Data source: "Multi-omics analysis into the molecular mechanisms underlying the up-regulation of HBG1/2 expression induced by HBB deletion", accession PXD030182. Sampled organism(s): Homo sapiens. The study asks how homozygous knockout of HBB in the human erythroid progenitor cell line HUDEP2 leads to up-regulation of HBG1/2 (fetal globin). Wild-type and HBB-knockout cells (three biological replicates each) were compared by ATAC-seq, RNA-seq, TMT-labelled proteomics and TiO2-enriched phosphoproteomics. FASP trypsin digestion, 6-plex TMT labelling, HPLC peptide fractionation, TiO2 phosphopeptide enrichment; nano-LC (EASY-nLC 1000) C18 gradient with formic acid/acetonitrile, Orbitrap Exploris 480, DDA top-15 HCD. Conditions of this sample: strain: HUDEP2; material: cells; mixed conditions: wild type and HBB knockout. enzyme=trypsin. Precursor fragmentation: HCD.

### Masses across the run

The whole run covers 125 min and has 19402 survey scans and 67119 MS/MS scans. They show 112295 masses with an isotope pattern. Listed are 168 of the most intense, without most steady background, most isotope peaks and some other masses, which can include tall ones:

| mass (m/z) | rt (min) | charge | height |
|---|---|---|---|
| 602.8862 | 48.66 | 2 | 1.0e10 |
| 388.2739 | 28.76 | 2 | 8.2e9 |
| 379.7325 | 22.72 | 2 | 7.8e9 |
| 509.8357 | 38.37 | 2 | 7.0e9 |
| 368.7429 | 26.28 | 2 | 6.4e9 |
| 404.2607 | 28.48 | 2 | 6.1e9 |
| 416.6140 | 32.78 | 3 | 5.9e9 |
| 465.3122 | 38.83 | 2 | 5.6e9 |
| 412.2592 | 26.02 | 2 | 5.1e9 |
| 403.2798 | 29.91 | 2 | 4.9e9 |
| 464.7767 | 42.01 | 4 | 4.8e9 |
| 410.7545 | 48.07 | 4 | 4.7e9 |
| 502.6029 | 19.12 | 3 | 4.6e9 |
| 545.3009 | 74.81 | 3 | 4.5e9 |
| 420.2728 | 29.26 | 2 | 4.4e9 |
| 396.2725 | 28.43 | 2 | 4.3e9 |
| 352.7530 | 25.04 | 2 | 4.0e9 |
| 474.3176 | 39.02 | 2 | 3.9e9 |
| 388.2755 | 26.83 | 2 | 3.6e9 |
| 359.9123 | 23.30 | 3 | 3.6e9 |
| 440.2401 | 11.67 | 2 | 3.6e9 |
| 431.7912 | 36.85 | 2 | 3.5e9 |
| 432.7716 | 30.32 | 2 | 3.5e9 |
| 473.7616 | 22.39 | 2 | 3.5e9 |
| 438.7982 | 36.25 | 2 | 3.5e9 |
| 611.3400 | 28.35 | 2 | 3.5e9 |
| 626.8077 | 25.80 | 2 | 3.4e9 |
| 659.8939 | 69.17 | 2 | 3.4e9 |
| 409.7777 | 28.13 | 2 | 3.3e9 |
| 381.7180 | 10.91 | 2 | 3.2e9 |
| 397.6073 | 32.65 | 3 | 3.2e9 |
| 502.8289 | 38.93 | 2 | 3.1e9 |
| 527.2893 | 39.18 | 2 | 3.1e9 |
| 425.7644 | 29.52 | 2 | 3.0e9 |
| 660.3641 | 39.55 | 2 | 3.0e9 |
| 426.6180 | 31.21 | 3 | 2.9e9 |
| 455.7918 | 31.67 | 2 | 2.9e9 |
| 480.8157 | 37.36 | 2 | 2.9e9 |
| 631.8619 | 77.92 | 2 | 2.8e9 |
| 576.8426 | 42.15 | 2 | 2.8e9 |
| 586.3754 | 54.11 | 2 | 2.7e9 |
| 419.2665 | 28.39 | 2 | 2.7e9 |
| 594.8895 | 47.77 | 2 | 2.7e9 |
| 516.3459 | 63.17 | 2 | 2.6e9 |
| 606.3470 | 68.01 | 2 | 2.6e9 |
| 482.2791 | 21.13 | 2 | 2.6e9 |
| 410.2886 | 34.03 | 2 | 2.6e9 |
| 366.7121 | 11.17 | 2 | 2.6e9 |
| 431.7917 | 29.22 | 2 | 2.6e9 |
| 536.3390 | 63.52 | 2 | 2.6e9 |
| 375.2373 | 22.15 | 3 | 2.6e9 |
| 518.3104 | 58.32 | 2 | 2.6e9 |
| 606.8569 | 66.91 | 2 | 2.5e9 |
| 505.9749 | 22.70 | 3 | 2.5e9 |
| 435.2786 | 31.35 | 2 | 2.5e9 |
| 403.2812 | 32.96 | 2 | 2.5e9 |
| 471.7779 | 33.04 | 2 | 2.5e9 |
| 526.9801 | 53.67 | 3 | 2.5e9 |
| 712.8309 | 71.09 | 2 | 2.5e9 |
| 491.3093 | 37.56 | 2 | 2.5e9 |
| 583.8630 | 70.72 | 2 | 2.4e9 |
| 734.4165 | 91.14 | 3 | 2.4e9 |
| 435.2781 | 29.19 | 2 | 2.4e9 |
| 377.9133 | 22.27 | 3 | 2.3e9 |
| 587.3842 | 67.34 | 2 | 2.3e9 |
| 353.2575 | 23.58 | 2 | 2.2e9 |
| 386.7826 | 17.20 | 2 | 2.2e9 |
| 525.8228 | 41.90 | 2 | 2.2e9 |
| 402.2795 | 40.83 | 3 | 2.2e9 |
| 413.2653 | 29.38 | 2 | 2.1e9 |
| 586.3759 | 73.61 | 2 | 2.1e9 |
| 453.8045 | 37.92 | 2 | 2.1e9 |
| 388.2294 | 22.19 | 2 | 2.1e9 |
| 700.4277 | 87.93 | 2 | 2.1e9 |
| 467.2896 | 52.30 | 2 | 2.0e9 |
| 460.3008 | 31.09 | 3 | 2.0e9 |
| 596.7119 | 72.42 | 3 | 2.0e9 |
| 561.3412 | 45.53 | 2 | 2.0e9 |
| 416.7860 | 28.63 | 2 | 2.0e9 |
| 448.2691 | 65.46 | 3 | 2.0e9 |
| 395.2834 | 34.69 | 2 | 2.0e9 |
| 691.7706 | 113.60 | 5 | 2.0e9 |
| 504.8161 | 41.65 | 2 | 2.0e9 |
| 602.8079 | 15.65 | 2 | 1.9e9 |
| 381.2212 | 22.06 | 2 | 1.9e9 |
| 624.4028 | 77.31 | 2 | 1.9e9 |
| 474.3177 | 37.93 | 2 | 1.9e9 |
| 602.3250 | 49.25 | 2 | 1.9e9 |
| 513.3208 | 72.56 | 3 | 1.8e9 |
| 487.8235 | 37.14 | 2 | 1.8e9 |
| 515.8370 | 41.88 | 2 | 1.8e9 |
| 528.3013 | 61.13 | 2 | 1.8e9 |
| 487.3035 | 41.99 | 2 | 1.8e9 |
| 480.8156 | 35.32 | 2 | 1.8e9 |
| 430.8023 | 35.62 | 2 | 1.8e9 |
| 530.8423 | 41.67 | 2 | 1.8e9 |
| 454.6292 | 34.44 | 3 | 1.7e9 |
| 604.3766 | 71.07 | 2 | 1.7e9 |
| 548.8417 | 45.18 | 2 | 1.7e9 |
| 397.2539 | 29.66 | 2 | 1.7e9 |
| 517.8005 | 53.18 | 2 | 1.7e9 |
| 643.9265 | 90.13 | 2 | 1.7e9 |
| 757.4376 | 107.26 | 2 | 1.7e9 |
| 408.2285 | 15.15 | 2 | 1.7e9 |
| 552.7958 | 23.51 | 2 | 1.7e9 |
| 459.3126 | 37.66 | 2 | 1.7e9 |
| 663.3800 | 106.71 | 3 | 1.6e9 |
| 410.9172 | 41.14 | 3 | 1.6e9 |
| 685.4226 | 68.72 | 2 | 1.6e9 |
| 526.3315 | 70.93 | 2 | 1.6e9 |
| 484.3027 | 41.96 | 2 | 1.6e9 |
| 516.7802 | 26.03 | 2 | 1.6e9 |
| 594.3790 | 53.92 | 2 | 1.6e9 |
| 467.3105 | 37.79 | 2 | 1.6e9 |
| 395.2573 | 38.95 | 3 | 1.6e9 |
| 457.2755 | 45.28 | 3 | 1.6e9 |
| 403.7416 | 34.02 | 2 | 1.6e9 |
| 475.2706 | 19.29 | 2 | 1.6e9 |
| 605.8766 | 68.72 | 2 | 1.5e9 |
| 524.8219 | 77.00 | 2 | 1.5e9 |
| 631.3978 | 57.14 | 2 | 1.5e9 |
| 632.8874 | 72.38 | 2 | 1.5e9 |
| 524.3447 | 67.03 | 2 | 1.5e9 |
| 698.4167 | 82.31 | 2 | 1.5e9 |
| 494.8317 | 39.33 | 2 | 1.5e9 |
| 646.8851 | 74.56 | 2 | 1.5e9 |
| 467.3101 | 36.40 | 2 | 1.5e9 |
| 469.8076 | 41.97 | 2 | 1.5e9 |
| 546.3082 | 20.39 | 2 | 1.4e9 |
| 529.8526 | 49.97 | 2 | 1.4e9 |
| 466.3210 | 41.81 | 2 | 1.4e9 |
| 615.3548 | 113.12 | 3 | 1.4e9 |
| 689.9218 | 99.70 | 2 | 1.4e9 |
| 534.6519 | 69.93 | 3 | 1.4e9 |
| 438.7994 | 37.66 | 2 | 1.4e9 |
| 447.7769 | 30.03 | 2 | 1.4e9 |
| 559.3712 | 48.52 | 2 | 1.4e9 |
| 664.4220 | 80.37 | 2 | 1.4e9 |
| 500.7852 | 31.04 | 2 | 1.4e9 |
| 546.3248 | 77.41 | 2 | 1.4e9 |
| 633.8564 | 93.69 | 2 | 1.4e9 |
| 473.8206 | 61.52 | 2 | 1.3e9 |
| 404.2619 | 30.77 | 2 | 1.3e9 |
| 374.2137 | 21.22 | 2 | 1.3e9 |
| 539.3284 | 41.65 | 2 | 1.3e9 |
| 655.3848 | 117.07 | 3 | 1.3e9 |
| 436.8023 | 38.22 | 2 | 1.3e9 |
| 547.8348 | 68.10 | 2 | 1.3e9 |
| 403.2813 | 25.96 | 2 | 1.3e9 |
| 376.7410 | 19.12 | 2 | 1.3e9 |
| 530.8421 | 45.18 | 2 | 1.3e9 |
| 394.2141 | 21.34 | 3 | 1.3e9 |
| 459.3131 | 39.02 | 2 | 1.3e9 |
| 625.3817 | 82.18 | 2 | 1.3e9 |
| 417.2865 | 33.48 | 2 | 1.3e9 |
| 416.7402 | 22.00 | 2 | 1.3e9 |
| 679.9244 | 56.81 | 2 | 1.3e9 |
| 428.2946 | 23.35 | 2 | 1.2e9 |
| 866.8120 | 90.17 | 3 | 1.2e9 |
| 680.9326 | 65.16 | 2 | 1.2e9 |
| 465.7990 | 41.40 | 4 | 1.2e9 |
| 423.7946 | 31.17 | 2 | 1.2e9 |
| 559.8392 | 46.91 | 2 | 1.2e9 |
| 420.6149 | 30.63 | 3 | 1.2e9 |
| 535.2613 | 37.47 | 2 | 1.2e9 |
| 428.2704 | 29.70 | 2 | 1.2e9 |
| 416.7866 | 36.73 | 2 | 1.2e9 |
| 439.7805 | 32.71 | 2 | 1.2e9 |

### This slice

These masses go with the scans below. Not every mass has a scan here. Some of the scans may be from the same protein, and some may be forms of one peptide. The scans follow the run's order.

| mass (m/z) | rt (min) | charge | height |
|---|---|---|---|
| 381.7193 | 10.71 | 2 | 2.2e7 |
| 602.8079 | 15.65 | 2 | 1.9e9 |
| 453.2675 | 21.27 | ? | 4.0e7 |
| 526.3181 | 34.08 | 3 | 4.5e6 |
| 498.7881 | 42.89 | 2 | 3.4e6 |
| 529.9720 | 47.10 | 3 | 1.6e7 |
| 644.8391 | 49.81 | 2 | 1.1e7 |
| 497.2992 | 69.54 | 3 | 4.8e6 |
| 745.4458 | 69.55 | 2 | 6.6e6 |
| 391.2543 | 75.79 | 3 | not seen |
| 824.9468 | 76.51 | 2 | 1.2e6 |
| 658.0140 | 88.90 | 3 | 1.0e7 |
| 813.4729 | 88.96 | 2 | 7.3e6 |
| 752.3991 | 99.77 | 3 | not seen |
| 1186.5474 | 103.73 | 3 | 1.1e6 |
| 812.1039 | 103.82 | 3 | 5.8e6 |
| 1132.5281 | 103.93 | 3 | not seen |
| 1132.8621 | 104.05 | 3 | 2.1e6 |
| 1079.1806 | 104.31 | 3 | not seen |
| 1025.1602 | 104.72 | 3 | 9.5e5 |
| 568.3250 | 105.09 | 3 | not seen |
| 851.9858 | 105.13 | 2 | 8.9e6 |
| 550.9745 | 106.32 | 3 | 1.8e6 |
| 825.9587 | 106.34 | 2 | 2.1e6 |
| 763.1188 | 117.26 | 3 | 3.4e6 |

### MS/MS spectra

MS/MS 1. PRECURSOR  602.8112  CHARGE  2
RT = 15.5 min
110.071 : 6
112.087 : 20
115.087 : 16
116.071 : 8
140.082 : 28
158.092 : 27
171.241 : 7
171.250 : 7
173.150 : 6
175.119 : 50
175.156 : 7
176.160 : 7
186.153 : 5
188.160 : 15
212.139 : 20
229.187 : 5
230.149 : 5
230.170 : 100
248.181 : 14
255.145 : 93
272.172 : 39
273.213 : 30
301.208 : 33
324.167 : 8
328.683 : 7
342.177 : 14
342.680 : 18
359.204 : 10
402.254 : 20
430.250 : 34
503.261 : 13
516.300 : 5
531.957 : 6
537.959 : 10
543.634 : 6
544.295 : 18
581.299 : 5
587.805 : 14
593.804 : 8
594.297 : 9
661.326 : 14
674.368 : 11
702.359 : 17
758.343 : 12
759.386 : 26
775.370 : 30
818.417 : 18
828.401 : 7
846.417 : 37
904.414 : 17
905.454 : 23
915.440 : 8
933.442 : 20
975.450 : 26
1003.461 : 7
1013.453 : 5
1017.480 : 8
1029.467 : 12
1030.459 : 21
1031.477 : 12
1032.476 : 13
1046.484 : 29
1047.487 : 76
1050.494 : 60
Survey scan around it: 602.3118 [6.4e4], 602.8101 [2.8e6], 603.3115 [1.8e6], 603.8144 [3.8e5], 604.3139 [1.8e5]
Candidate peptides:
  (tmt)-AENGTGSSPR 0.99
Matched peaks: y1+ +R at 175.12; y2+ +P at 272.17; y3+ +S at 359.20; y5+ +GS at 503.26; y7+ +GT at 661.33; y8+ +N at 775.37; y9+ +E at 904.41; b1+ +(tmt)-A at 301.21; b2+ +E at 430.25; b3+ +N at 544.30; b5+ +GT at 702.36; b6+ +G at 759.39; b7+ +S at 846.42; b8+ +S at 933.44; y1-NH3+ at 158.09; y2-NH3+ at 255.15; y3-NH3+ at 342.18; y8-NH3+ at 758.34; b7-H2O+ at 828.40; b8-H2O+ at 915.44; a1+ at 273.21; a2+ at 402.25; a3+ at 516.30; a5+ at 674.37; a7+ at 818.42; a8+ at 905.45; prec-H2O++ at 593.80; prec-NH3++ at 594.30; immonium R-NH3 at 112.09; tag ion at 230.17

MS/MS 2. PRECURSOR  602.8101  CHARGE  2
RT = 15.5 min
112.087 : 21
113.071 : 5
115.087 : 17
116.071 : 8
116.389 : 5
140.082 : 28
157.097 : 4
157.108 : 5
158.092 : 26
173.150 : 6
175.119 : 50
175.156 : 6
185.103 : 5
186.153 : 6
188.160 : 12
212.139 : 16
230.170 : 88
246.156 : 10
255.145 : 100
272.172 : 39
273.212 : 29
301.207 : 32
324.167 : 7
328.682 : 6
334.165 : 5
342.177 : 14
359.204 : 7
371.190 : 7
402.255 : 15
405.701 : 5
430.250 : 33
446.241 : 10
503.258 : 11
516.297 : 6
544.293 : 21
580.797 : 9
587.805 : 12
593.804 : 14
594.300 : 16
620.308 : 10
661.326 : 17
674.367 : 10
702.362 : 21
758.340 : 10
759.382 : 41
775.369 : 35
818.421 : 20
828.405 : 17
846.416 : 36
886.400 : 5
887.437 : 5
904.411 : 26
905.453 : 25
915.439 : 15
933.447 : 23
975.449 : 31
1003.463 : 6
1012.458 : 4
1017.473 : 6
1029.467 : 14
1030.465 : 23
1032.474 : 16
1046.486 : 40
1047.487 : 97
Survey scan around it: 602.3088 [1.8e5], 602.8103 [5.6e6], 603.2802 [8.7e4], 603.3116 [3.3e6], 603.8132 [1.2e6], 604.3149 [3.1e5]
The same precursor as scan 1 and at about the same time. Recurring here: that scan's b8+, y1+, y2+, y3+, y5+, y7+, y8+ and y9+.
Candidate peptides:
  (tmt)-AENGTGSSPR 0.99
Matched peaks: y1+ +R at 175.12; y2+ +P at 272.17; y3+ +S at 359.20; y5+ +GS at 503.26; y7+ +GT at 661.33; y8+ +N at 775.37; y9+ +E at 904.41; b1+ +(tmt)-A at 301.21; b2+ +E at 430.25; b3+ +N at 544.29; b5+ +GT at 702.36; b6+ +G at 759.38; b7+ +S at 846.42; b8+ +S at 933.45; y1-H2O+ at 157.11; y1-NH3+ at 158.09; y2-NH3+ at 255.15; y3-NH3+ at 342.18; y8-NH3+ at 758.34; y9-H2O+ at 886.40; b7-H2O+ at 828.41; b8-H2O+ at 915.44; a1+ at 273.21; a2+ at 402.26; a3+ at 516.30; a5+ at 674.37; a7+ at 818.42; a8+ at 905.45; prec-H2O++ at 593.80; prec-NH3++ at 594.30; immonium R-NH3 at 112.09; tag ion at 230.17

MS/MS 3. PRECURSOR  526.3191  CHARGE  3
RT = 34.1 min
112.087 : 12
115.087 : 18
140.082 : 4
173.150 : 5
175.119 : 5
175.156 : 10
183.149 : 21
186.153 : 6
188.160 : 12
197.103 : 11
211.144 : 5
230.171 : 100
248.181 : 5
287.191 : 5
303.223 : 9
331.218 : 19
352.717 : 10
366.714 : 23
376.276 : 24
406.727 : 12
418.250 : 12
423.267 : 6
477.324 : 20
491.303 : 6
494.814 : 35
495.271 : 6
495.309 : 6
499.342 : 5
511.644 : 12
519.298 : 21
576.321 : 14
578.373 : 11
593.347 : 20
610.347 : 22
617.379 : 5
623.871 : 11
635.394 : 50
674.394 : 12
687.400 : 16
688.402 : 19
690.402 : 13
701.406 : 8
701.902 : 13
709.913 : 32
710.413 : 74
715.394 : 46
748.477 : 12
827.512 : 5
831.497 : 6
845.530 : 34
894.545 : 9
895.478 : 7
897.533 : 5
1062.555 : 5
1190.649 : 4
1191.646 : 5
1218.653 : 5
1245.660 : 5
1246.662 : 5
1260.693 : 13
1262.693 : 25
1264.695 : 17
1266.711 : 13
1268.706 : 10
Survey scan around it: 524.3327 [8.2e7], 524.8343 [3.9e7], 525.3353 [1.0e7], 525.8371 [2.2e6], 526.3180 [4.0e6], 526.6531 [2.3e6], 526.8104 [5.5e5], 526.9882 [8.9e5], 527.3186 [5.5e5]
Candidate peptides:
  (tmt)-TSTGRPLGTTK(tmt) 0.99
Matched peaks: y1+ +K(tmt) at 376.28; y2+ +T at 477.32; y3+ +T at 578.37; y4+ +G at 635.39; y5+ +L at 748.48; y6+ +P at 845.53; y6++ at 423.27; y10++ at 623.87; b1+ +(tmt)-T at 331.22; b2+ +S at 418.25; b3+ +T at 519.30; b4+ +G at 576.32; b5++ +R at 366.71; y4-H2O+ at 617.38; b5-NH3+ at 715.39; b6-NH3++ at 406.73; a1+ at 303.22; a3+ at 491.30; immonium R-NH3 at 112.09; tag ion at 230.17

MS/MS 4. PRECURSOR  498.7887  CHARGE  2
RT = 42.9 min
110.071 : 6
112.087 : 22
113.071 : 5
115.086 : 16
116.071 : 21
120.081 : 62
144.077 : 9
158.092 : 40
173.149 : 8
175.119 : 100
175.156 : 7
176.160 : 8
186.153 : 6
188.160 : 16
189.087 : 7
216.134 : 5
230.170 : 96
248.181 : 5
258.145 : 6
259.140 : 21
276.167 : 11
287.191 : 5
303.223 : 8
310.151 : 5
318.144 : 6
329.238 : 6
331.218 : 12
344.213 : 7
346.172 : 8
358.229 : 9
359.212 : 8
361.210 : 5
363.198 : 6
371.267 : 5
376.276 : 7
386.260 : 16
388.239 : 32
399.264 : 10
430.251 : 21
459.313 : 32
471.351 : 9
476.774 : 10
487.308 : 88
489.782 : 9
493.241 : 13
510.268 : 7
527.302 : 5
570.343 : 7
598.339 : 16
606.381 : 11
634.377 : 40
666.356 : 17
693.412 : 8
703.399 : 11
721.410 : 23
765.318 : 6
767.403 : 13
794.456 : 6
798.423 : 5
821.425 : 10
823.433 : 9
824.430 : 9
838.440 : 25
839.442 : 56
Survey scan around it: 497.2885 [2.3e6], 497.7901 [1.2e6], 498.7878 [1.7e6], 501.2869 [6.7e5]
Candidate peptides:
  (tmt)-TGVFSTR 0.99
Matched peaks: y1+ +R at 175.12; y2+ +T at 276.17; y3+ +S at 363.20; y4+ +F at 510.27; y6+ +GV at 666.36; b1+ +(tmt)-T at 331.22; b2+ +G at 388.24; b3+ +V at 487.31; b4+ +F at 634.38; b5+ +S at 721.41; y1-NH3+ at 158.09; y2-NH3+ at 259.14; y3-NH3+ at 346.17; y4-NH3+ at 493.24; b5-H2O+ at 703.40; a1+ at 303.22; a3+ at 459.31; a4+ at 606.38; a5+ at 693.41; prec-H2O++ at 489.78; int. ST at 189.09; immonium R-NH3 at 112.09; immonium F at 120.08; tag ion at 230.17

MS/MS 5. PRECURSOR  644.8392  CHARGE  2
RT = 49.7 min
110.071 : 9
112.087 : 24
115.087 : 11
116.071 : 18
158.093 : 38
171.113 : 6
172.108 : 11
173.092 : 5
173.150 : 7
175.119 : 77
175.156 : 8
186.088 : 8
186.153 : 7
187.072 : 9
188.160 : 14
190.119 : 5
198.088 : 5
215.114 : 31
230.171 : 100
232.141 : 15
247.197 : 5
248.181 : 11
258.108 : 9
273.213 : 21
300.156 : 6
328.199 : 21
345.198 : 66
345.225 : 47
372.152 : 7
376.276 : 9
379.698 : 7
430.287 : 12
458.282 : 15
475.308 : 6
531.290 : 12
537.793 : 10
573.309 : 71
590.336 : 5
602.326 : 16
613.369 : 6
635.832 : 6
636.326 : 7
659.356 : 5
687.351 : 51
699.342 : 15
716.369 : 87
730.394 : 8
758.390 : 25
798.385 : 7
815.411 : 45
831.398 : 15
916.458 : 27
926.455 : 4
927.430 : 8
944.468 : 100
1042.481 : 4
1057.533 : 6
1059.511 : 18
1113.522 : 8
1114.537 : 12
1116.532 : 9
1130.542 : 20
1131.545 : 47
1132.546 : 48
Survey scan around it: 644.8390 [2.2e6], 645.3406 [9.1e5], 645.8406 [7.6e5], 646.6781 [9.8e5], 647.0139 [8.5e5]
Candidate peptides:
  (tmt)-DLDNAGELGR 0.99
Matched peaks: y1+ +R at 175.12; y2+ +G at 232.14; y3+ +L at 345.23; y5+ +GE at 531.29; y6+ +A at 602.33; y7+ +N at 716.37; y8+ +D at 831.40; b1+ +(tmt)-D at 345.20; b2+ +L at 458.28; b3+ +D at 573.31; b4+ +N at 687.35; b5+ +A at 758.39; b6+ +G at 815.41; b8+ +EL at 1057.53; y1-NH3+ at 158.09; y2-NH3+ at 215.11; y3-NH3+ at 328.20; y7-NH3+ at 699.34; b6-NH3+ at 798.39; b7-NH3+ at 927.43; a2+ at 430.29; a4+ at 659.36; a5+ at 730.39; prec-H2O++ at 635.83; prec-NH3++ at 636.33; int. LG at 171.11; int. NA at 186.09; int. GE at 187.07; int. AGE at 258.11; int. GEL at 300.16; int. NAGE at 372.15; immonium R-NH3 at 112.09; tag ion at 230.17

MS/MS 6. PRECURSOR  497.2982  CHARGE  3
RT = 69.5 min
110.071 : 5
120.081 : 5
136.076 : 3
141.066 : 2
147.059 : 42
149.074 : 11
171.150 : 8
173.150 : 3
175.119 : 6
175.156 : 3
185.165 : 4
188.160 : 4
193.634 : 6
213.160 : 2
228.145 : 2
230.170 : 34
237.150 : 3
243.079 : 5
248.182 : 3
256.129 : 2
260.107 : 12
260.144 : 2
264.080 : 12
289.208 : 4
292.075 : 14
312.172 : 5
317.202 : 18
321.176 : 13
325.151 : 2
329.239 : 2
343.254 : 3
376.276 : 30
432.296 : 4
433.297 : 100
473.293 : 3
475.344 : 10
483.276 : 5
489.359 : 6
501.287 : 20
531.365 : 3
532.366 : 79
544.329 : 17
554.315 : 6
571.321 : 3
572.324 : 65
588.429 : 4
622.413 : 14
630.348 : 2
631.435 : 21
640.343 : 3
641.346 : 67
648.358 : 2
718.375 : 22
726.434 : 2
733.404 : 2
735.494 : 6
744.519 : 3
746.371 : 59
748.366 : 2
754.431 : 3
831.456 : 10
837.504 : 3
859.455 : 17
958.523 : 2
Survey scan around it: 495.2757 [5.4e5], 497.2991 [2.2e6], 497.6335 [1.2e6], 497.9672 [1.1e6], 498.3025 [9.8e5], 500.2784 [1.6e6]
Candidate peptides:
  [+229.1629]-SPSAC[+71.0371]LVVGK[+229.1629] 0.90
Matched peaks: y1+ +K[+229.1629] at 376.28; y2+ +G at 433.30; y3+ +V at 532.37; y4+ +V at 631.44; y5+ +L at 744.52; b1+ +[+229.1629]-S at 317.20; b3+ +PS at 501.29; b4+ +A at 572.32; b5+ +C[+71.0371] at 746.37; b6+ +L at 859.46; b7+ +V at 958.52; b3-H2O+ at 483.28; b4-H2O+ at 554.32; a1+ at 289.21; a3+ at 473.29; a4+ at 544.33; a5+ at 718.38; a6+ at 831.46; int. LV-CO at 185.17; int. LV at 213.16; int. PSA at 256.13; tag ion at 230.17

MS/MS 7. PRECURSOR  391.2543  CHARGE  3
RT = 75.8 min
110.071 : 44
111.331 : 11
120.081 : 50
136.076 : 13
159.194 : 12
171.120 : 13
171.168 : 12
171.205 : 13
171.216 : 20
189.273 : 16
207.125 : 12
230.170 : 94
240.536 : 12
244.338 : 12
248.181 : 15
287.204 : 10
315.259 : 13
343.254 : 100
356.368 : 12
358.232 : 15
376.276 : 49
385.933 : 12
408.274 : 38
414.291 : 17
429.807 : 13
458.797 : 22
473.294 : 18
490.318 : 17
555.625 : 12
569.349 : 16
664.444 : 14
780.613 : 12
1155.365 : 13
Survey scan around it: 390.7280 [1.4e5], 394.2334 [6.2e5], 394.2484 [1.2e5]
Candidate peptides: none found

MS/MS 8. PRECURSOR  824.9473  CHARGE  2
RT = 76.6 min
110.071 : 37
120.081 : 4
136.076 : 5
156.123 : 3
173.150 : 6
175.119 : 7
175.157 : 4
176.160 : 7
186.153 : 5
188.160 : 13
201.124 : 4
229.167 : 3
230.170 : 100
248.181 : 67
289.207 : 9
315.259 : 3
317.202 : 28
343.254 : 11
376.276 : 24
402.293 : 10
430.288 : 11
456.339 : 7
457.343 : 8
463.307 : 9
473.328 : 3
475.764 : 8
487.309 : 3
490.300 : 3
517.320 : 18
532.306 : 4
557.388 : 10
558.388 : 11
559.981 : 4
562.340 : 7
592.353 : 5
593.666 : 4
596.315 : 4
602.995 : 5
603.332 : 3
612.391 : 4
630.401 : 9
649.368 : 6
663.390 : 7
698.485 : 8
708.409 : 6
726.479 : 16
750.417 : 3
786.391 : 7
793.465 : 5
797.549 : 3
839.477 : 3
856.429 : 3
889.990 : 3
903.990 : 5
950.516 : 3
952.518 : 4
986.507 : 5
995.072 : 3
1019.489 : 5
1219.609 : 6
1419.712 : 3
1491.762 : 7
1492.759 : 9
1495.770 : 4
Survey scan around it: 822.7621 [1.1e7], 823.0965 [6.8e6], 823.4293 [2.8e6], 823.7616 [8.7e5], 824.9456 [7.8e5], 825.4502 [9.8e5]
Candidate peptides: not identified

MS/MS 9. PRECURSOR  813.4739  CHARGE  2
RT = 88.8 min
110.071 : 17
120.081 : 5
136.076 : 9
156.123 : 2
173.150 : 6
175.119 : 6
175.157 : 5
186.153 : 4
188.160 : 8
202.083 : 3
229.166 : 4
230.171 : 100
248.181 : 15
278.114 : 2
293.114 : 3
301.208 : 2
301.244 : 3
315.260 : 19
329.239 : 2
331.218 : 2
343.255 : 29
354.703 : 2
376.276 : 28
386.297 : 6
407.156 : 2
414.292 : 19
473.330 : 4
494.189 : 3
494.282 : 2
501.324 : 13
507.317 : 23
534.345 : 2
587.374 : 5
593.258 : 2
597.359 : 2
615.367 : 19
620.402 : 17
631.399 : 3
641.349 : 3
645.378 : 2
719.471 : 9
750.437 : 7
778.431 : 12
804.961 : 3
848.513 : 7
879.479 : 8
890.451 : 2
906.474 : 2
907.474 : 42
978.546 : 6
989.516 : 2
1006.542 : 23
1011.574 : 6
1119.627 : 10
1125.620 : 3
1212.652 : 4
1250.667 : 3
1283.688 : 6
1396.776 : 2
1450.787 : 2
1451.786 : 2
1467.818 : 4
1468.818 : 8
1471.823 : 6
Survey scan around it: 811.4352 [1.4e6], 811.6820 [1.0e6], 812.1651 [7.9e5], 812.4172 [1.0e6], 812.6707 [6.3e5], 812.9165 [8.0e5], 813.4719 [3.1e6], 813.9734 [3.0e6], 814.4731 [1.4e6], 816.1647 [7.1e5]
Candidate peptides:
  (tmt)-LASNYEVIMK(tmt) 0.99
Matched peaks: y1+ +K(tmt) at 376.28; y2+ +M at 507.32; y3+ +I at 620.40; y4+ +V at 719.47; y5+ +E at 848.51; y6+ +Y at 1011.57; y7+ +N at 1125.62; y8+ +S at 1212.65; y9+ +A at 1283.69; b1+ +(tmt)-L at 343.26; b2+ +A at 414.29; b3+ +S at 501.32; b4+ +N at 615.37; b5+ +Y at 778.43; b6+ +E at 907.47; b7+ +V at 1006.54; b8+ +I at 1119.63; b9+ +M at 1250.67; b4-H2O+ at 597.36; b6-NH3+ at 890.45; b7-NH3+ at 989.52; a1+ at 315.26; a2+ at 386.30; a3+ at 473.33; a4+ at 587.37; a5+ at 750.44; a6+ at 879.48; a7+ at 978.55; prec-NH3++ at 804.96; int. SN at 202.08; int. NY at 278.11; int. YE at 293.11; int. NYE at 407.16; int. SNYE at 494.19; immonium Y at 136.08; tag ion at 230.17

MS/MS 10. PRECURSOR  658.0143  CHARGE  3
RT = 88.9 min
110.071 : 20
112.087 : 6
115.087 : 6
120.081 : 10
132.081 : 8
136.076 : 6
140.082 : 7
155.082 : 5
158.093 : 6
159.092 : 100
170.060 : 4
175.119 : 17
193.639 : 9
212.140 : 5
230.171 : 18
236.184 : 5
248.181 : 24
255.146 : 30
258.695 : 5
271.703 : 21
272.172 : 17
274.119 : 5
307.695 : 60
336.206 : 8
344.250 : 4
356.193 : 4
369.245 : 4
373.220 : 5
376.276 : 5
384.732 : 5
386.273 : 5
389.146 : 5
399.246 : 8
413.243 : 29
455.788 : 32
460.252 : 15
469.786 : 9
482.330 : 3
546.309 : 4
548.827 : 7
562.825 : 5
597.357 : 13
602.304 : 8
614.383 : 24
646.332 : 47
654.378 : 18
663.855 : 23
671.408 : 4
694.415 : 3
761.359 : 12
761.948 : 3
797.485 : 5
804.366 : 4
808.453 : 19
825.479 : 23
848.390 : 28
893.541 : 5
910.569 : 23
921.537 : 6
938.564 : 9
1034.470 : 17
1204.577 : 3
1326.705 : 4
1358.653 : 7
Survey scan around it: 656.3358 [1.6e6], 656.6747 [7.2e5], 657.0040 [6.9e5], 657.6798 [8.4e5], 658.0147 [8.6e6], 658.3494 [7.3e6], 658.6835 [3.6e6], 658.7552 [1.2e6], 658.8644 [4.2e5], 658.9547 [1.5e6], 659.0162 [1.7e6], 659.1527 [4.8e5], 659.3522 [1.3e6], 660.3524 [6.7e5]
Candidate peptides:
  (tmt)-RLDGPGIWSDWSTPR 0.99
Matched peaks: y1+ +R at 175.12; y2+ +P at 272.17; y3+ +T at 373.22; y4+ +S at 460.25; y5+ +W at 646.33; y6+ +D at 761.36; y7+ +S at 848.39; y8+ +W at 1034.47; y10+ +GI at 1204.58; y12+ +GP at 1358.65; b1+ +(tmt)-R at 386.27; b1++ at 193.64; b3+ +LD at 614.38; b3++ at 307.70; b4+ +G at 671.41; b4++ at 336.21; b5++ +P at 384.73; b6+ +G at 825.48; b6++ at 413.24; b7+ +I at 938.56; b7++ at 469.79; b8++ +W at 562.83; b10+ +SD at 1326.71; b10++ at 663.86; y1-NH3+ at 158.09; y2-NH3+ at 255.15; y3-NH3+ at 356.19; b2-NH3+ at 482.33; b3-NH3+ at 597.36; b4-NH3+ at 654.38; b6-NH3+ at 808.45; b7-NH3+ at 921.54; a6+ at 797.49; a7+ at 910.57; int. GP at 155.08; int. WS at 274.12; int. WSD at 389.15; immonium R-NH3 at 112.09; immonium W at 159.09; tag ion at 230.17

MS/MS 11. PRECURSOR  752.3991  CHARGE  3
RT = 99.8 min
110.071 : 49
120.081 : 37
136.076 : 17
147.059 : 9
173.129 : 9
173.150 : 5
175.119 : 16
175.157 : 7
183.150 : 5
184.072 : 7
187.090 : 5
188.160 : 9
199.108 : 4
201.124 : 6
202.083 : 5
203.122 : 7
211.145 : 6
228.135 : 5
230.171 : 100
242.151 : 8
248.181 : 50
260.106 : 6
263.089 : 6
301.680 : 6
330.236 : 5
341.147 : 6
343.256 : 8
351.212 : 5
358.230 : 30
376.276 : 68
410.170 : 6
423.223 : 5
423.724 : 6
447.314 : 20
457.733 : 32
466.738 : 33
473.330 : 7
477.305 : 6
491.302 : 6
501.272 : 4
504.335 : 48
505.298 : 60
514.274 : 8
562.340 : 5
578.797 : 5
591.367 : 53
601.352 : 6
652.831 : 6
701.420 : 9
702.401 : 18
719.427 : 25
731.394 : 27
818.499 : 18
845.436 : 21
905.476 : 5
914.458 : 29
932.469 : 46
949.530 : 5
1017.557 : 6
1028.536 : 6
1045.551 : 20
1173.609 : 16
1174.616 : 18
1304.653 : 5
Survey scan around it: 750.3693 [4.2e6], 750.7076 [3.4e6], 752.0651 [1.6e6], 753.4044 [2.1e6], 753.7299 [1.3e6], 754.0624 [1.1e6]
Candidate peptides:
  (tmt)-QFPENSLQMMVQSGAK(tmt) with an M+2 precursor 0.99
Matched peaks: y1+ +K(tmt) at 376.28; y2+ +A at 447.31; y3+ +G at 504.34; y4+ +S at 591.37; y5+ +Q at 719.43; y6+ +V at 818.50; y7+ +M at 949.53; b1+ +(tmt)-Q at 358.23; b2+ +F at 505.30; b4+ +PE at 731.39; b5+ +N at 845.44; b6+ +S at 932.47; b7+ +L at 1045.55; b8+ +Q at 1173.61; b9+ +M at 1304.65; y5-H2O+ at 701.42; y5-NH3+ at 702.40; y5-H2O++ at 351.21; b6-H2O+ at 914.46; b7-NH3+ at 1028.54; a1+ at 330.24; a2+ at 477.31; a7+ at 1017.56; int. SL-CO at 173.13; int. NS-H2O at 184.07; int. SL at 201.12; int. NS at 202.08; int. VQ at 228.14; int. LQ at 242.15; int. QM at 260.11; int. MM at 263.09; int. PEN at 341.15; immonium F at 120.08; tag ion at 230.17; b8+ M+1 at 1174.62

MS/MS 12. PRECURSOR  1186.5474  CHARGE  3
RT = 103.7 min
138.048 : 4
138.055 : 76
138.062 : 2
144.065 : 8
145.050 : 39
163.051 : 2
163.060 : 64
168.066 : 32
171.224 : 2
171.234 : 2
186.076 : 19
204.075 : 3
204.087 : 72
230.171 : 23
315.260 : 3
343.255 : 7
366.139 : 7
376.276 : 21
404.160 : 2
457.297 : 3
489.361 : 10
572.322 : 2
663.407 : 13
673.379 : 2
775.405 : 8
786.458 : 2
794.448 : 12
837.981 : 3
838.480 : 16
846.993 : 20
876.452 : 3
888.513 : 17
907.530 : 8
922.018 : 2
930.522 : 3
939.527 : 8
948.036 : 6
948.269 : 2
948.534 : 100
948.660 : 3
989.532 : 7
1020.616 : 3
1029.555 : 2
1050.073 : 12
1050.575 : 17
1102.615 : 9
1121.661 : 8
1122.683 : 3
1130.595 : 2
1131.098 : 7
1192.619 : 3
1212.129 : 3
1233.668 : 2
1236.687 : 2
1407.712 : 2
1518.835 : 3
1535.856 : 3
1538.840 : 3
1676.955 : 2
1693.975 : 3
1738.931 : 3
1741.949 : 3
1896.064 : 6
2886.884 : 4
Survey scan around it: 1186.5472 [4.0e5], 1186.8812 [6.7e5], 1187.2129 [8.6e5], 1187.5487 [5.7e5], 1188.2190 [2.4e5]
Candidate peptides:
  [+229.1629]-LN[+1864.6342]DTLLMC[+71.0371]LK[+229.1629] 0.90
Matched peaks: y1+ +K[+229.1629] at 376.28; y2+ +L at 489.36; y3+ +C[+71.0371] at 663.41; y4+ +M at 794.45; y5+ +L at 907.53; y6+ +L at 1020.62; y7+ +T at 1121.66; y8+ +D at 1236.69; b1+ +[+229.1629]-L at 343.26; b2+ +N at 457.30; b3+ +D at 572.32; b4+ +T at 673.38; b5+ +L at 786.46; a1+ at 315.26; HexNAc fragment oxonium at 138.06; HexNAc fragment oxonium at 144.07; HexNAc-2H2O oxonium at 168.07; HexNAc-H2O oxonium at 186.08; HexNAc oxonium at 204.09; HexHexNAc oxonium at 366.14; Y0++ at 846.99; Y1++ at 948.53; Y2++ at 1050.07; Y3++ at 1131.10; Y4++ at 1212.13; Y1+ at 1896.06; tag ion at 230.17; Y2++ M+1 at 1050.58

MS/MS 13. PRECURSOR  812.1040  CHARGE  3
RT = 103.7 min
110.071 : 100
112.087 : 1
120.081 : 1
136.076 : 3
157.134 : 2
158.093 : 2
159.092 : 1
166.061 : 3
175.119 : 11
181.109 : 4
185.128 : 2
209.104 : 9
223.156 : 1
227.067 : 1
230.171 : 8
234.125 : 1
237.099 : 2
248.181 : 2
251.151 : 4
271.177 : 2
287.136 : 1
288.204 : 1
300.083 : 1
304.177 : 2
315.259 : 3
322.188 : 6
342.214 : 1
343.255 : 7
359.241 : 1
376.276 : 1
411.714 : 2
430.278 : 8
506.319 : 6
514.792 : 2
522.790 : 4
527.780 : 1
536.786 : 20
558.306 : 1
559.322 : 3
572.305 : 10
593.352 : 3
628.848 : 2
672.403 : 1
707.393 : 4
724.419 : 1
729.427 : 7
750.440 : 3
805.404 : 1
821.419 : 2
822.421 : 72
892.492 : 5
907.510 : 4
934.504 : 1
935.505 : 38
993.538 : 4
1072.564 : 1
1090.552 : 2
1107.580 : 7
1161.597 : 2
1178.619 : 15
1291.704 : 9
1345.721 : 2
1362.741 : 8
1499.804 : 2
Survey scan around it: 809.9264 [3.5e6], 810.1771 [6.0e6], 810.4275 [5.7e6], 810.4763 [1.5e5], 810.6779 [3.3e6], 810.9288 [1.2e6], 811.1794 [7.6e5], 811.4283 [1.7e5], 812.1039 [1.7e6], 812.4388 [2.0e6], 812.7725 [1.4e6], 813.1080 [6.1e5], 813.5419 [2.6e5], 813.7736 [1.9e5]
Candidate peptides:
  (tmt)-LYSNDIHAIANTYGIEAALR 0.99
Matched peaks: y1+ +R at 175.12; y2+ +L at 288.20; y3+ +A at 359.24; y4+ +A at 430.28; y5+ +E at 559.32; y6+ +I at 672.40; y7+ +G at 729.43; y8+ +Y at 892.49; y9+ +T at 993.54; y10+ +N at 1107.58; y11+ +A at 1178.62; y12+ +I at 1291.70; y13+ +A at 1362.74; y14+ +H at 1499.80; b1+ +(tmt)-L at 343.26; b2+ +Y at 506.32; b3+ +S at 593.35; b4+ +N at 707.39; b5+ +D at 822.42; b6+ +I at 935.51; b7+ +H at 1072.56; b7++ at 536.79; b8++ +A at 572.31; b9++ +I at 628.85; y1-NH3+ at 158.09; y2-NH3+ at 271.18; y3-NH3+ at 342.21; y10-NH3+ at 1090.55; y11-NH3+ at 1161.60; y13-NH3+ at 1345.72; b7-H2O++ at 527.78; a1+ at 315.26; a6+ at 907.51; int. AI-CO at 157.13; int. HA-CO at 181.11; int. AI at 185.13; int. HA at 209.10; int. IH-CO at 223.16; int. IH at 251.15; int. ANT at 287.14; int. IHA at 322.19; immonium H at 110.07; immonium R-NH3 at 112.09; immonium Y at 136.08; tag ion at 230.17

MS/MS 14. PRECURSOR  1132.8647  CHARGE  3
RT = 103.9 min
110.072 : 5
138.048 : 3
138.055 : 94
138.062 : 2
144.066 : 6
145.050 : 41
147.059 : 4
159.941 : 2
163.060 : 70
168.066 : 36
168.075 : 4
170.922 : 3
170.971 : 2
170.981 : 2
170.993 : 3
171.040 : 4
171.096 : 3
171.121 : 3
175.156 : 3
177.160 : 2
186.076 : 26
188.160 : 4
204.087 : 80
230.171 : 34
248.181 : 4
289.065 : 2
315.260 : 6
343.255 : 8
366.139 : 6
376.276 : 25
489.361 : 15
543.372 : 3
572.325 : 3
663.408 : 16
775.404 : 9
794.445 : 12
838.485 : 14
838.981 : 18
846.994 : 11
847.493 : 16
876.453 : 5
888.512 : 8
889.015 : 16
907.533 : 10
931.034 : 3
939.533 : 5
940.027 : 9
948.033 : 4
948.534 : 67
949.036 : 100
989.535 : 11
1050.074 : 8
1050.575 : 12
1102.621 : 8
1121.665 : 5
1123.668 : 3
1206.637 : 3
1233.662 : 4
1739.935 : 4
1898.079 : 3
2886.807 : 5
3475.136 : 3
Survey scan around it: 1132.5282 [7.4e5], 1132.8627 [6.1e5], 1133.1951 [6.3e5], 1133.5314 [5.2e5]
Candidate peptides:
  [+229.1629]-LN[+1702.5813]DTLLMC[+71.0371]LK[+229.1629] with an M+1 precursor 0.90
Matched peaks: y1+ +K[+229.1629] at 376.28; y2+ +L at 489.36; y3+ +C[+71.0371] at 663.41; y4+ +M at 794.45; y5+ +L at 907.53; y7+ +TL at 1121.67; b1+ +[+229.1629]-L at 343.26; b3+ +ND at 572.33; a1+ at 315.26; HexNAc fragment oxonium at 138.06; HexNAc fragment oxonium at 144.07; HexNAc-2H2O oxonium at 168.07; HexNAc-H2O oxonium at 186.08; HexNAc oxonium at 204.09; HexHexNAc oxonium at 366.14; Y0++ at 846.99; Y1++ at 948.53; Y2++ at 1050.07; tag ion at 230.17; Y0++ M+1 at 847.49; Y1++ M+1 at 949.04; Y2++ M+1 at 1050.58

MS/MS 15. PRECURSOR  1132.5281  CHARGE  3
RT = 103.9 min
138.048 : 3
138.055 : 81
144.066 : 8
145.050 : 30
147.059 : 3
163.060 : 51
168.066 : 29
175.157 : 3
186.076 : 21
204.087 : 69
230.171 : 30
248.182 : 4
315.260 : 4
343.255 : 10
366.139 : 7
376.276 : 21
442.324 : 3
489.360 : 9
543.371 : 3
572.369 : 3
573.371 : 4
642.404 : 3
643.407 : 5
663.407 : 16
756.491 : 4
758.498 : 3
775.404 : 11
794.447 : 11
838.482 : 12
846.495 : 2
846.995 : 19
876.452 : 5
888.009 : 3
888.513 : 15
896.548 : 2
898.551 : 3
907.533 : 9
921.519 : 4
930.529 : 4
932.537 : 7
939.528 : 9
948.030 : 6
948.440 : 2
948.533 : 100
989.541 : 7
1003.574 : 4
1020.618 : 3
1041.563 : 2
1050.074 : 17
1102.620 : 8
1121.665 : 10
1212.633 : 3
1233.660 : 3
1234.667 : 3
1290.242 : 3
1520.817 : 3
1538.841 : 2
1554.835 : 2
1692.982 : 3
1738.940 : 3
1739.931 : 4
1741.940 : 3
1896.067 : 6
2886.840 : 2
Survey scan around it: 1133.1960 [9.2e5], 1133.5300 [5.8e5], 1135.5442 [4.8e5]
Candidate peptides:
  [+229.1629]-LN[+1702.5813]DTLLMC[+71.0371]LK[+229.1629] 0.90
Matched peaks: y1+ +K[+229.1629] at 376.28; y2+ +L at 489.36; y3+ +C[+71.0371] at 663.41; y4+ +M at 794.45; y5+ +L at 907.53; y6+ +L at 1020.62; y7+ +T at 1121.67; b1+ +[+229.1629]-L at 343.26; a1+ at 315.26; HexNAc fragment oxonium at 138.06; HexNAc fragment oxonium at 144.07; HexNAc-2H2O oxonium at 168.07; HexNAc-H2O oxonium at 186.08; HexNAc oxonium at 204.09; HexHexNAc oxonium at 366.14; Y0++ at 847.00; Y1++ at 948.53; Y2++ at 1050.07; Y0+ at 1692.98; Y1+ at 1896.07; tag ion at 230.17

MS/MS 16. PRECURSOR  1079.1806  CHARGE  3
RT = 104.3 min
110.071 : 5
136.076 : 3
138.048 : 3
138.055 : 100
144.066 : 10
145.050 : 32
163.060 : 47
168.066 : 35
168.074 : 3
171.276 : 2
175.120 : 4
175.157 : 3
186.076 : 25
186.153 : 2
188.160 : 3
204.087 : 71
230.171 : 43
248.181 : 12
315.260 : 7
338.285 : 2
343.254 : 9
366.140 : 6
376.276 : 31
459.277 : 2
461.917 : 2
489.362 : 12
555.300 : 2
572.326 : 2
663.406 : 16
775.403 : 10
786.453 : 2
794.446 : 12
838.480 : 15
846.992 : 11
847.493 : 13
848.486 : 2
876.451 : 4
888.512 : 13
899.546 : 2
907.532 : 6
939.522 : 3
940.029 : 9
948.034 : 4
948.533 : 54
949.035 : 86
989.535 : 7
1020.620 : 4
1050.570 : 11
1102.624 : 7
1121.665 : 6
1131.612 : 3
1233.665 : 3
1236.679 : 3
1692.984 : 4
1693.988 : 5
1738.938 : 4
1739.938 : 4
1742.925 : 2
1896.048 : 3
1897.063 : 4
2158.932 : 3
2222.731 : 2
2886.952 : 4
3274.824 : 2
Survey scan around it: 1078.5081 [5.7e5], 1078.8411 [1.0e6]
Candidate peptides:
  [+229.1629]-LN[+1540.5285]DTLLMC[+71.0371]LK[+229.1629] with an M+2 precursor 0.90
Matched peaks: y1+ +K[+229.1629] at 376.28; y2+ +L at 489.36; y3+ +C[+71.0371] at 663.41; y4+ +M at 794.45; y5+ +L at 907.53; y6+ +L at 1020.62; y7+ +T at 1121.67; y8+ +D at 1236.68; b1+ +[+229.1629]-L at 343.25; b3+ +ND at 572.33; b5+ +TL at 786.45; b6+ +L at 899.55; b3-NH3+ at 555.30; a1+ at 315.26; HexNAc fragment oxonium at 138.06; HexNAc fragment oxonium at 144.07; HexNAc-2H2O oxonium at 168.07; HexNAc-H2O oxonium at 186.08; HexNAc oxonium at 204.09; HexHexNAc oxonium at 366.14; Y0++ at 846.99; Y1++ at 948.53; Y0+ at 1692.98; Y1+ at 1896.05; tag ion at 230.17; Y0++ M+1 at 847.49; Y1++ M+1 at 949.04; Y0+ M+1 at 1693.99; Y1+ M+1 at 1897.06

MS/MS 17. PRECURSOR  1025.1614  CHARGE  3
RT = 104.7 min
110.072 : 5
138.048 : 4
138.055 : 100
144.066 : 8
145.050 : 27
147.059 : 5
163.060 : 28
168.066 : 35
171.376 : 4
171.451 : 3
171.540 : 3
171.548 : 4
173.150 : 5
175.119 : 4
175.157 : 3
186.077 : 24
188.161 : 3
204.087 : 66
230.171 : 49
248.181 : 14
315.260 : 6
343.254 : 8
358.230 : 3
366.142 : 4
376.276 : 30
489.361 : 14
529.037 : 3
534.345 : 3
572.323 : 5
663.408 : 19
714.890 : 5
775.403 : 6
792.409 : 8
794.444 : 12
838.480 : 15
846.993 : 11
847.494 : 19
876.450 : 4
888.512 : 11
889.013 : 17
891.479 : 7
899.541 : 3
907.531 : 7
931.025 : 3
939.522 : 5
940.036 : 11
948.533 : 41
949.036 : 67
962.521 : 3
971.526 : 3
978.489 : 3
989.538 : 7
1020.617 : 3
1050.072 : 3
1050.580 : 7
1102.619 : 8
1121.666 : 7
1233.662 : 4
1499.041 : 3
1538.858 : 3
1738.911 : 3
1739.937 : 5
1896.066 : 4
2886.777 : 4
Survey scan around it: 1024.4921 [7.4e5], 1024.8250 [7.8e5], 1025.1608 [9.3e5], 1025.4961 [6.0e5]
Candidate peptides:
  [+229.1629]-LN[+1378.4757]DTLLMC[+71.0371]LK[+229.1629] with an M+2 precursor 0.90
Matched peaks: y1+ +K[+229.1629] at 376.28; y2+ +L at 489.36; y3+ +C[+71.0371] at 663.41; y4+ +M at 794.44; y5+ +L at 907.53; y6+ +L at 1020.62; y7+ +T at 1121.67; b1+ +[+229.1629]-L at 343.25; b3+ +ND at 572.32; b6+ +TLL at 899.54; a1+ at 315.26; HexNAc fragment oxonium at 138.06; HexNAc fragment oxonium at 144.07; HexNAc-2H2O oxonium at 168.07; HexNAc-H2O oxonium at 186.08; HexNAc oxonium at 204.09; HexHexNAc oxonium at 366.14; Y0++ at 846.99; Y1++ at 948.53; Y2++ at 1050.07; Y1+ at 1896.07; tag ion at 230.17; Y0++ M+1 at 847.49; Y1++ M+1 at 949.04; Y2++ M+1 at 1050.58

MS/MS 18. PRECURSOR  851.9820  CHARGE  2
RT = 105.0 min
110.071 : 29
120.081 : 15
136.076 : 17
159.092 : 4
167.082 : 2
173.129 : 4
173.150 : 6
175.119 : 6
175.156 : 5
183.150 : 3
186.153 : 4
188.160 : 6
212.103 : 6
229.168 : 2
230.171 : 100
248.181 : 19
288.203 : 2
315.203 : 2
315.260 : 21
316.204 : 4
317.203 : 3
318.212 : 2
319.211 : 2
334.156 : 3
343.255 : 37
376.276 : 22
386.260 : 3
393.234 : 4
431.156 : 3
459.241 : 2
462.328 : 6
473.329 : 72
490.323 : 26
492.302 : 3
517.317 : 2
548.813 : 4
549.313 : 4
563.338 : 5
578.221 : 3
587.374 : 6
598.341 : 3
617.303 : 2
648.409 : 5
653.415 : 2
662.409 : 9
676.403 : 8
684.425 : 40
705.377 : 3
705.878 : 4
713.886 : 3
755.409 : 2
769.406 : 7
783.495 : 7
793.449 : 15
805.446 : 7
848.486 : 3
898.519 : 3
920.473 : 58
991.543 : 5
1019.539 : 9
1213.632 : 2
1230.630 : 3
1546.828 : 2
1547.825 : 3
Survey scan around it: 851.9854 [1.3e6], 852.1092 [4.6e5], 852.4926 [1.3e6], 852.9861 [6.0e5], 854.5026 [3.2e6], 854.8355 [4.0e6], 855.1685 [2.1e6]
Candidate peptides:
  (tmt)-LFWEDVPNPK(tmt) 0.99
Matched peaks: y1+ +K(tmt) at 376.28; y2+ +P at 473.33; y3+ +N at 587.37; y4+ +P at 684.43; y5+ +V at 783.50; y6+ +D at 898.52; y8+ +WE at 1213.63; b1+ +(tmt)-L at 343.26; b2+ +F at 490.32; b3+ +W at 676.40; b4+ +E at 805.45; b5+ +D at 920.47; b6+ +V at 1019.54; b8+ +PN at 1230.63; a1+ at 315.26; a2+ at 462.33; a3+ at 648.41; a6+ at 991.54; int. PN at 212.10; int. FW at 334.16; int. WED at 431.16; int. FWED at 578.22; immonium F at 120.08; immonium W at 159.09; tag ion at 230.17

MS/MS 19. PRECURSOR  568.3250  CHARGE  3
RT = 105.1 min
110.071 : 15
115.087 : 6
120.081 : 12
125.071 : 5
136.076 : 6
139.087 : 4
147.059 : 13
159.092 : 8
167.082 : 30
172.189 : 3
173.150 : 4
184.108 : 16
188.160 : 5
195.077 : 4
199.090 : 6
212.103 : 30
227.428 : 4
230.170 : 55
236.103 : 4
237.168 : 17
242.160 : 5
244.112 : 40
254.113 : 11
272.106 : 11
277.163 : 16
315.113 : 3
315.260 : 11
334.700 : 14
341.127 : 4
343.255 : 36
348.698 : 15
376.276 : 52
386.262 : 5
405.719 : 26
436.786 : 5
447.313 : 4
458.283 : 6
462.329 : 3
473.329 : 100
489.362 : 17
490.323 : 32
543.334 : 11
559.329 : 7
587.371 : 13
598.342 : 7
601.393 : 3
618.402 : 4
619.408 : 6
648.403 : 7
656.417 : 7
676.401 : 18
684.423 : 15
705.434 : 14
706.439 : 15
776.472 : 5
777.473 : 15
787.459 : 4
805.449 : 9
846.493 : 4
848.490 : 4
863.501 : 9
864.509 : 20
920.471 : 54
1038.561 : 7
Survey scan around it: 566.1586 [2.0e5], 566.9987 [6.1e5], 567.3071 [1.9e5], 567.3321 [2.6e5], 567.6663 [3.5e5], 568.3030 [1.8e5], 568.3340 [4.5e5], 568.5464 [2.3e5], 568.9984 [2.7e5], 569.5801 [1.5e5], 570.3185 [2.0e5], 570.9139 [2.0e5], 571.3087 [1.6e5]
The same neutral mass as scan 18, at another charge and at about the same time. Recurring here: that scan's b2+, b3+, b4+, b5+, y1+, y2+, y3+ and y4+.
Candidate peptides:
  (tmt)-LFWEDVPNPK(tmt) 0.99
Matched peaks: y1+ +K(tmt) at 376.28; y2+ +P at 473.33; y2++ at 237.17; y3+ +N at 587.37; y4+ +P at 684.42; b1+ +(tmt)-L at 343.26; b2+ +F at 490.32; b3+ +W at 676.40; b4+ +E at 805.45; b5+ +D at 920.47; a1+ at 315.26; a2+ at 462.33; a3+ at 648.40; int. PN-CO at 184.11; int. PN at 212.10; immonium F at 120.08; immonium W at 159.09; tag ion at 230.17

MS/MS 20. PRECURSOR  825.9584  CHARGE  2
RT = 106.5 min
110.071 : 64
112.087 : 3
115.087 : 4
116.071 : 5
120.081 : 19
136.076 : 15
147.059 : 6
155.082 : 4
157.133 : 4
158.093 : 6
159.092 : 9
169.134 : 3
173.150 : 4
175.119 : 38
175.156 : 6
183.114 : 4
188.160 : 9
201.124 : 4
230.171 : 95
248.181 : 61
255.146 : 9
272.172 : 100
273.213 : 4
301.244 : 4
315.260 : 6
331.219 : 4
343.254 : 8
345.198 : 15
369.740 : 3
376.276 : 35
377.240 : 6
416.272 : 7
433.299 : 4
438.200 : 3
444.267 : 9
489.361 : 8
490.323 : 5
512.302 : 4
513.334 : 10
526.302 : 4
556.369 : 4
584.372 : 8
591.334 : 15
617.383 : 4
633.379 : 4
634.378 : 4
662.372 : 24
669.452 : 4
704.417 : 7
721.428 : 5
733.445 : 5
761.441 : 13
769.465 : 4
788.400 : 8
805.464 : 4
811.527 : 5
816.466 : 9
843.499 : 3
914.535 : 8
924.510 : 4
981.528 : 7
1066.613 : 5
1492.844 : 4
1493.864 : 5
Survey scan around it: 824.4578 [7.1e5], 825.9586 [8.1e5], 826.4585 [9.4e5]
Candidate peptides:
  (tmt)-DVFAVYGIAVDPR 0.99
Matched peaks: y1+ +R at 175.12; y2+ +P at 272.17; b1+ +(tmt)-D at 345.20; b2+ +V at 444.27; b3+ +F at 591.33; b4+ +A at 662.37; b5+ +V at 761.44; b6+ +Y at 924.51; b7+ +G at 981.53; y1-NH3+ at 158.09; y2-NH3+ at 255.15; a2+ at 416.27; a4+ at 634.38; a5+ at 733.45; immonium R-NH3 at 112.09; immonium F at 120.08; immonium Y at 136.08; tag ion at 230.17

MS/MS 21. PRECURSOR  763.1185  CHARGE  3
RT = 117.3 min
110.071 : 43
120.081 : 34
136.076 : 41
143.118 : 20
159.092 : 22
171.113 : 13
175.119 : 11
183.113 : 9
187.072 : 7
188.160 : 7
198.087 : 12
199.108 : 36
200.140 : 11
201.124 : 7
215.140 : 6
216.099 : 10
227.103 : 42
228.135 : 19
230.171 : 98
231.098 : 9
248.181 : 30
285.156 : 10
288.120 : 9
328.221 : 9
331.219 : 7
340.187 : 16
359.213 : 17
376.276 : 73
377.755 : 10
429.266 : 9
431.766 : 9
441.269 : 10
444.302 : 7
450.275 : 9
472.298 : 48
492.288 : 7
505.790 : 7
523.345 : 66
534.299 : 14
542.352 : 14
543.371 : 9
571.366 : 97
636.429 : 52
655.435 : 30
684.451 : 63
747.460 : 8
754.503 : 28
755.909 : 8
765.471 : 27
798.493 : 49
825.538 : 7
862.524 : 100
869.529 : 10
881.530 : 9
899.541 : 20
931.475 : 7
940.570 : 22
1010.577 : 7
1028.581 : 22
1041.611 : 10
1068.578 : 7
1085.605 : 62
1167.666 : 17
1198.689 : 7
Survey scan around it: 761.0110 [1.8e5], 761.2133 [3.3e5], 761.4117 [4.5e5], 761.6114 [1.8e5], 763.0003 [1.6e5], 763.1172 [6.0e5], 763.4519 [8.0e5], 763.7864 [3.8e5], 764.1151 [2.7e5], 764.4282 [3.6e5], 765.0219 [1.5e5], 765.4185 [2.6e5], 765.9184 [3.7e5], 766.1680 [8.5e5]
Candidate peptides:
  (tmt)-ELVLNTEGINLPELFK(tmt) 0.99
Matched peaks: y1+ +K(tmt) at 376.28; y2+ +F at 523.35; y3+ +L at 636.43; y4+ +E at 765.47; y5+ +P at 862.52; y5++ at 431.77; b1+ +(tmt)-E at 359.21; b2+ +L at 472.30; b3+ +V at 571.37; b4+ +L at 684.45; b5+ +N at 798.49; b6+ +T at 899.54; b7+ +E at 1028.58; b8+ +G at 1085.61; b9+ +I at 1198.69; y4-H2O+ at 747.46; b6-H2O+ at 881.53; b7-H2O+ at 1010.58; b8-NH3+ at 1068.58; a1+ at 331.22; a2+ at 444.30; a3+ at 543.37; int. GI-CO at 143.12; int. GI at 171.11; int. EG at 187.07; int. NT-H2O at 198.09; int. PE-CO at 199.11; int. LN-CO at 200.14; int. NT at 216.10; int. PE at 227.10; int. LN at 228.14; int. TE at 231.10; int. GIN at 285.16; int. TEG at 288.12; int. LPE at 340.19; immonium F at 120.08; tag ion at 230.17

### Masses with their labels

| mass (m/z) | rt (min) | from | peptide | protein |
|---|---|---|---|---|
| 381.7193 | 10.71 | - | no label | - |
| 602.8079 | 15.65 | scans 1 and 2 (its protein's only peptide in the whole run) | (tmt)-AENGTGSSPR | EXOSC5 (rests on one peptide) |
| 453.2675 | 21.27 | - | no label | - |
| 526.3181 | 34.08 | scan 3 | (tmt)-TSTGRPLGTTK(tmt) | C5orf24 |
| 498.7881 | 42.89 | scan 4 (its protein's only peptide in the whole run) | (tmt)-TGVFSTR | TRMO (rests on one peptide) |
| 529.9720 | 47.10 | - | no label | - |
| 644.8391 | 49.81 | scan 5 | (tmt)-DLDNAGELGR | POLR1A |
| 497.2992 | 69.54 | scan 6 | [+229.1629]-SPSAC[+71.0371]LVVGK[+229.1629] | POLR1A |
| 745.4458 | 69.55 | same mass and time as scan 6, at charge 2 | [+229.1629]-SPSAC[+71.0371]LVVGK[+229.1629] | POLR1A |
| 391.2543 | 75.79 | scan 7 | no label | - |
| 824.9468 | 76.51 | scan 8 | no label | - |
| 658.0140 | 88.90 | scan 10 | (tmt)-RLDGPGIWSDWSTPR | LEPR |
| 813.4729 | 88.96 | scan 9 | (tmt)-LASNYEVIMK(tmt) | POLR1A |
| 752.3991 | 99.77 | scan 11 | (tmt)-QFPENSLQMMVQSGAK(tmt) with an M+2 precursor | POLR1A |
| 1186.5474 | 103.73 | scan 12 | [+229.1629]-LN[+1864.6342]DTLLMC[+71.0371]LK[+229.1629] | LEPR |
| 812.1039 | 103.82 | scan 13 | (tmt)-LYSNDIHAIANTYGIEAALR | POLR1A |
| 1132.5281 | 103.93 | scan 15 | [+229.1629]-LN[+1702.5813]DTLLMC[+71.0371]LK[+229.1629] | LEPR |
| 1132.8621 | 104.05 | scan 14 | [+229.1629]-LN[+1702.5813]DTLLMC[+71.0371]LK[+229.1629] with an M+1 precursor | LEPR |
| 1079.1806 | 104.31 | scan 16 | [+229.1629]-LN[+1540.5285]DTLLMC[+71.0371]LK[+229.1629] with an M+2 precursor | LEPR |
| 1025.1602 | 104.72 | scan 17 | [+229.1629]-LN[+1378.4757]DTLLMC[+71.0371]LK[+229.1629] with an M+2 precursor | LEPR |
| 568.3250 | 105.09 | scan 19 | (tmt)-LFWEDVPNPK(tmt) | LEPR |
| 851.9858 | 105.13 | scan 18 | (tmt)-LFWEDVPNPK(tmt) | LEPR |
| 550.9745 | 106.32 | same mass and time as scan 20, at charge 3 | (tmt)-DVFAVYGIAVDPR | POLR1A |
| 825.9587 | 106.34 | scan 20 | (tmt)-DVFAVYGIAVDPR | POLR1A |
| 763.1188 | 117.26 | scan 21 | (tmt)-ELVLNTEGINLPELFK(tmt) | POLR1A |

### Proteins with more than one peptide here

- Scans 5, 6, 9, 11, 13, 20 and 21: 7 peptides of DNA-directed RNA polymerase I subunit RPA1 (POLR1A, O95602). These scans cover residues 888-903, 1040-1049, 1376-1385, 1575-1590, 1600-1619, 1627-1639 and 1695-1704 of its 1720 residues.
- Scans 10, 12, 14, 15, 16, 17, 18 and 19: 3 peptides of Leptin receptor (LEPR, P48357). These scans cover residues 205-214, 312-326 and 870-879 of its 1165 residues.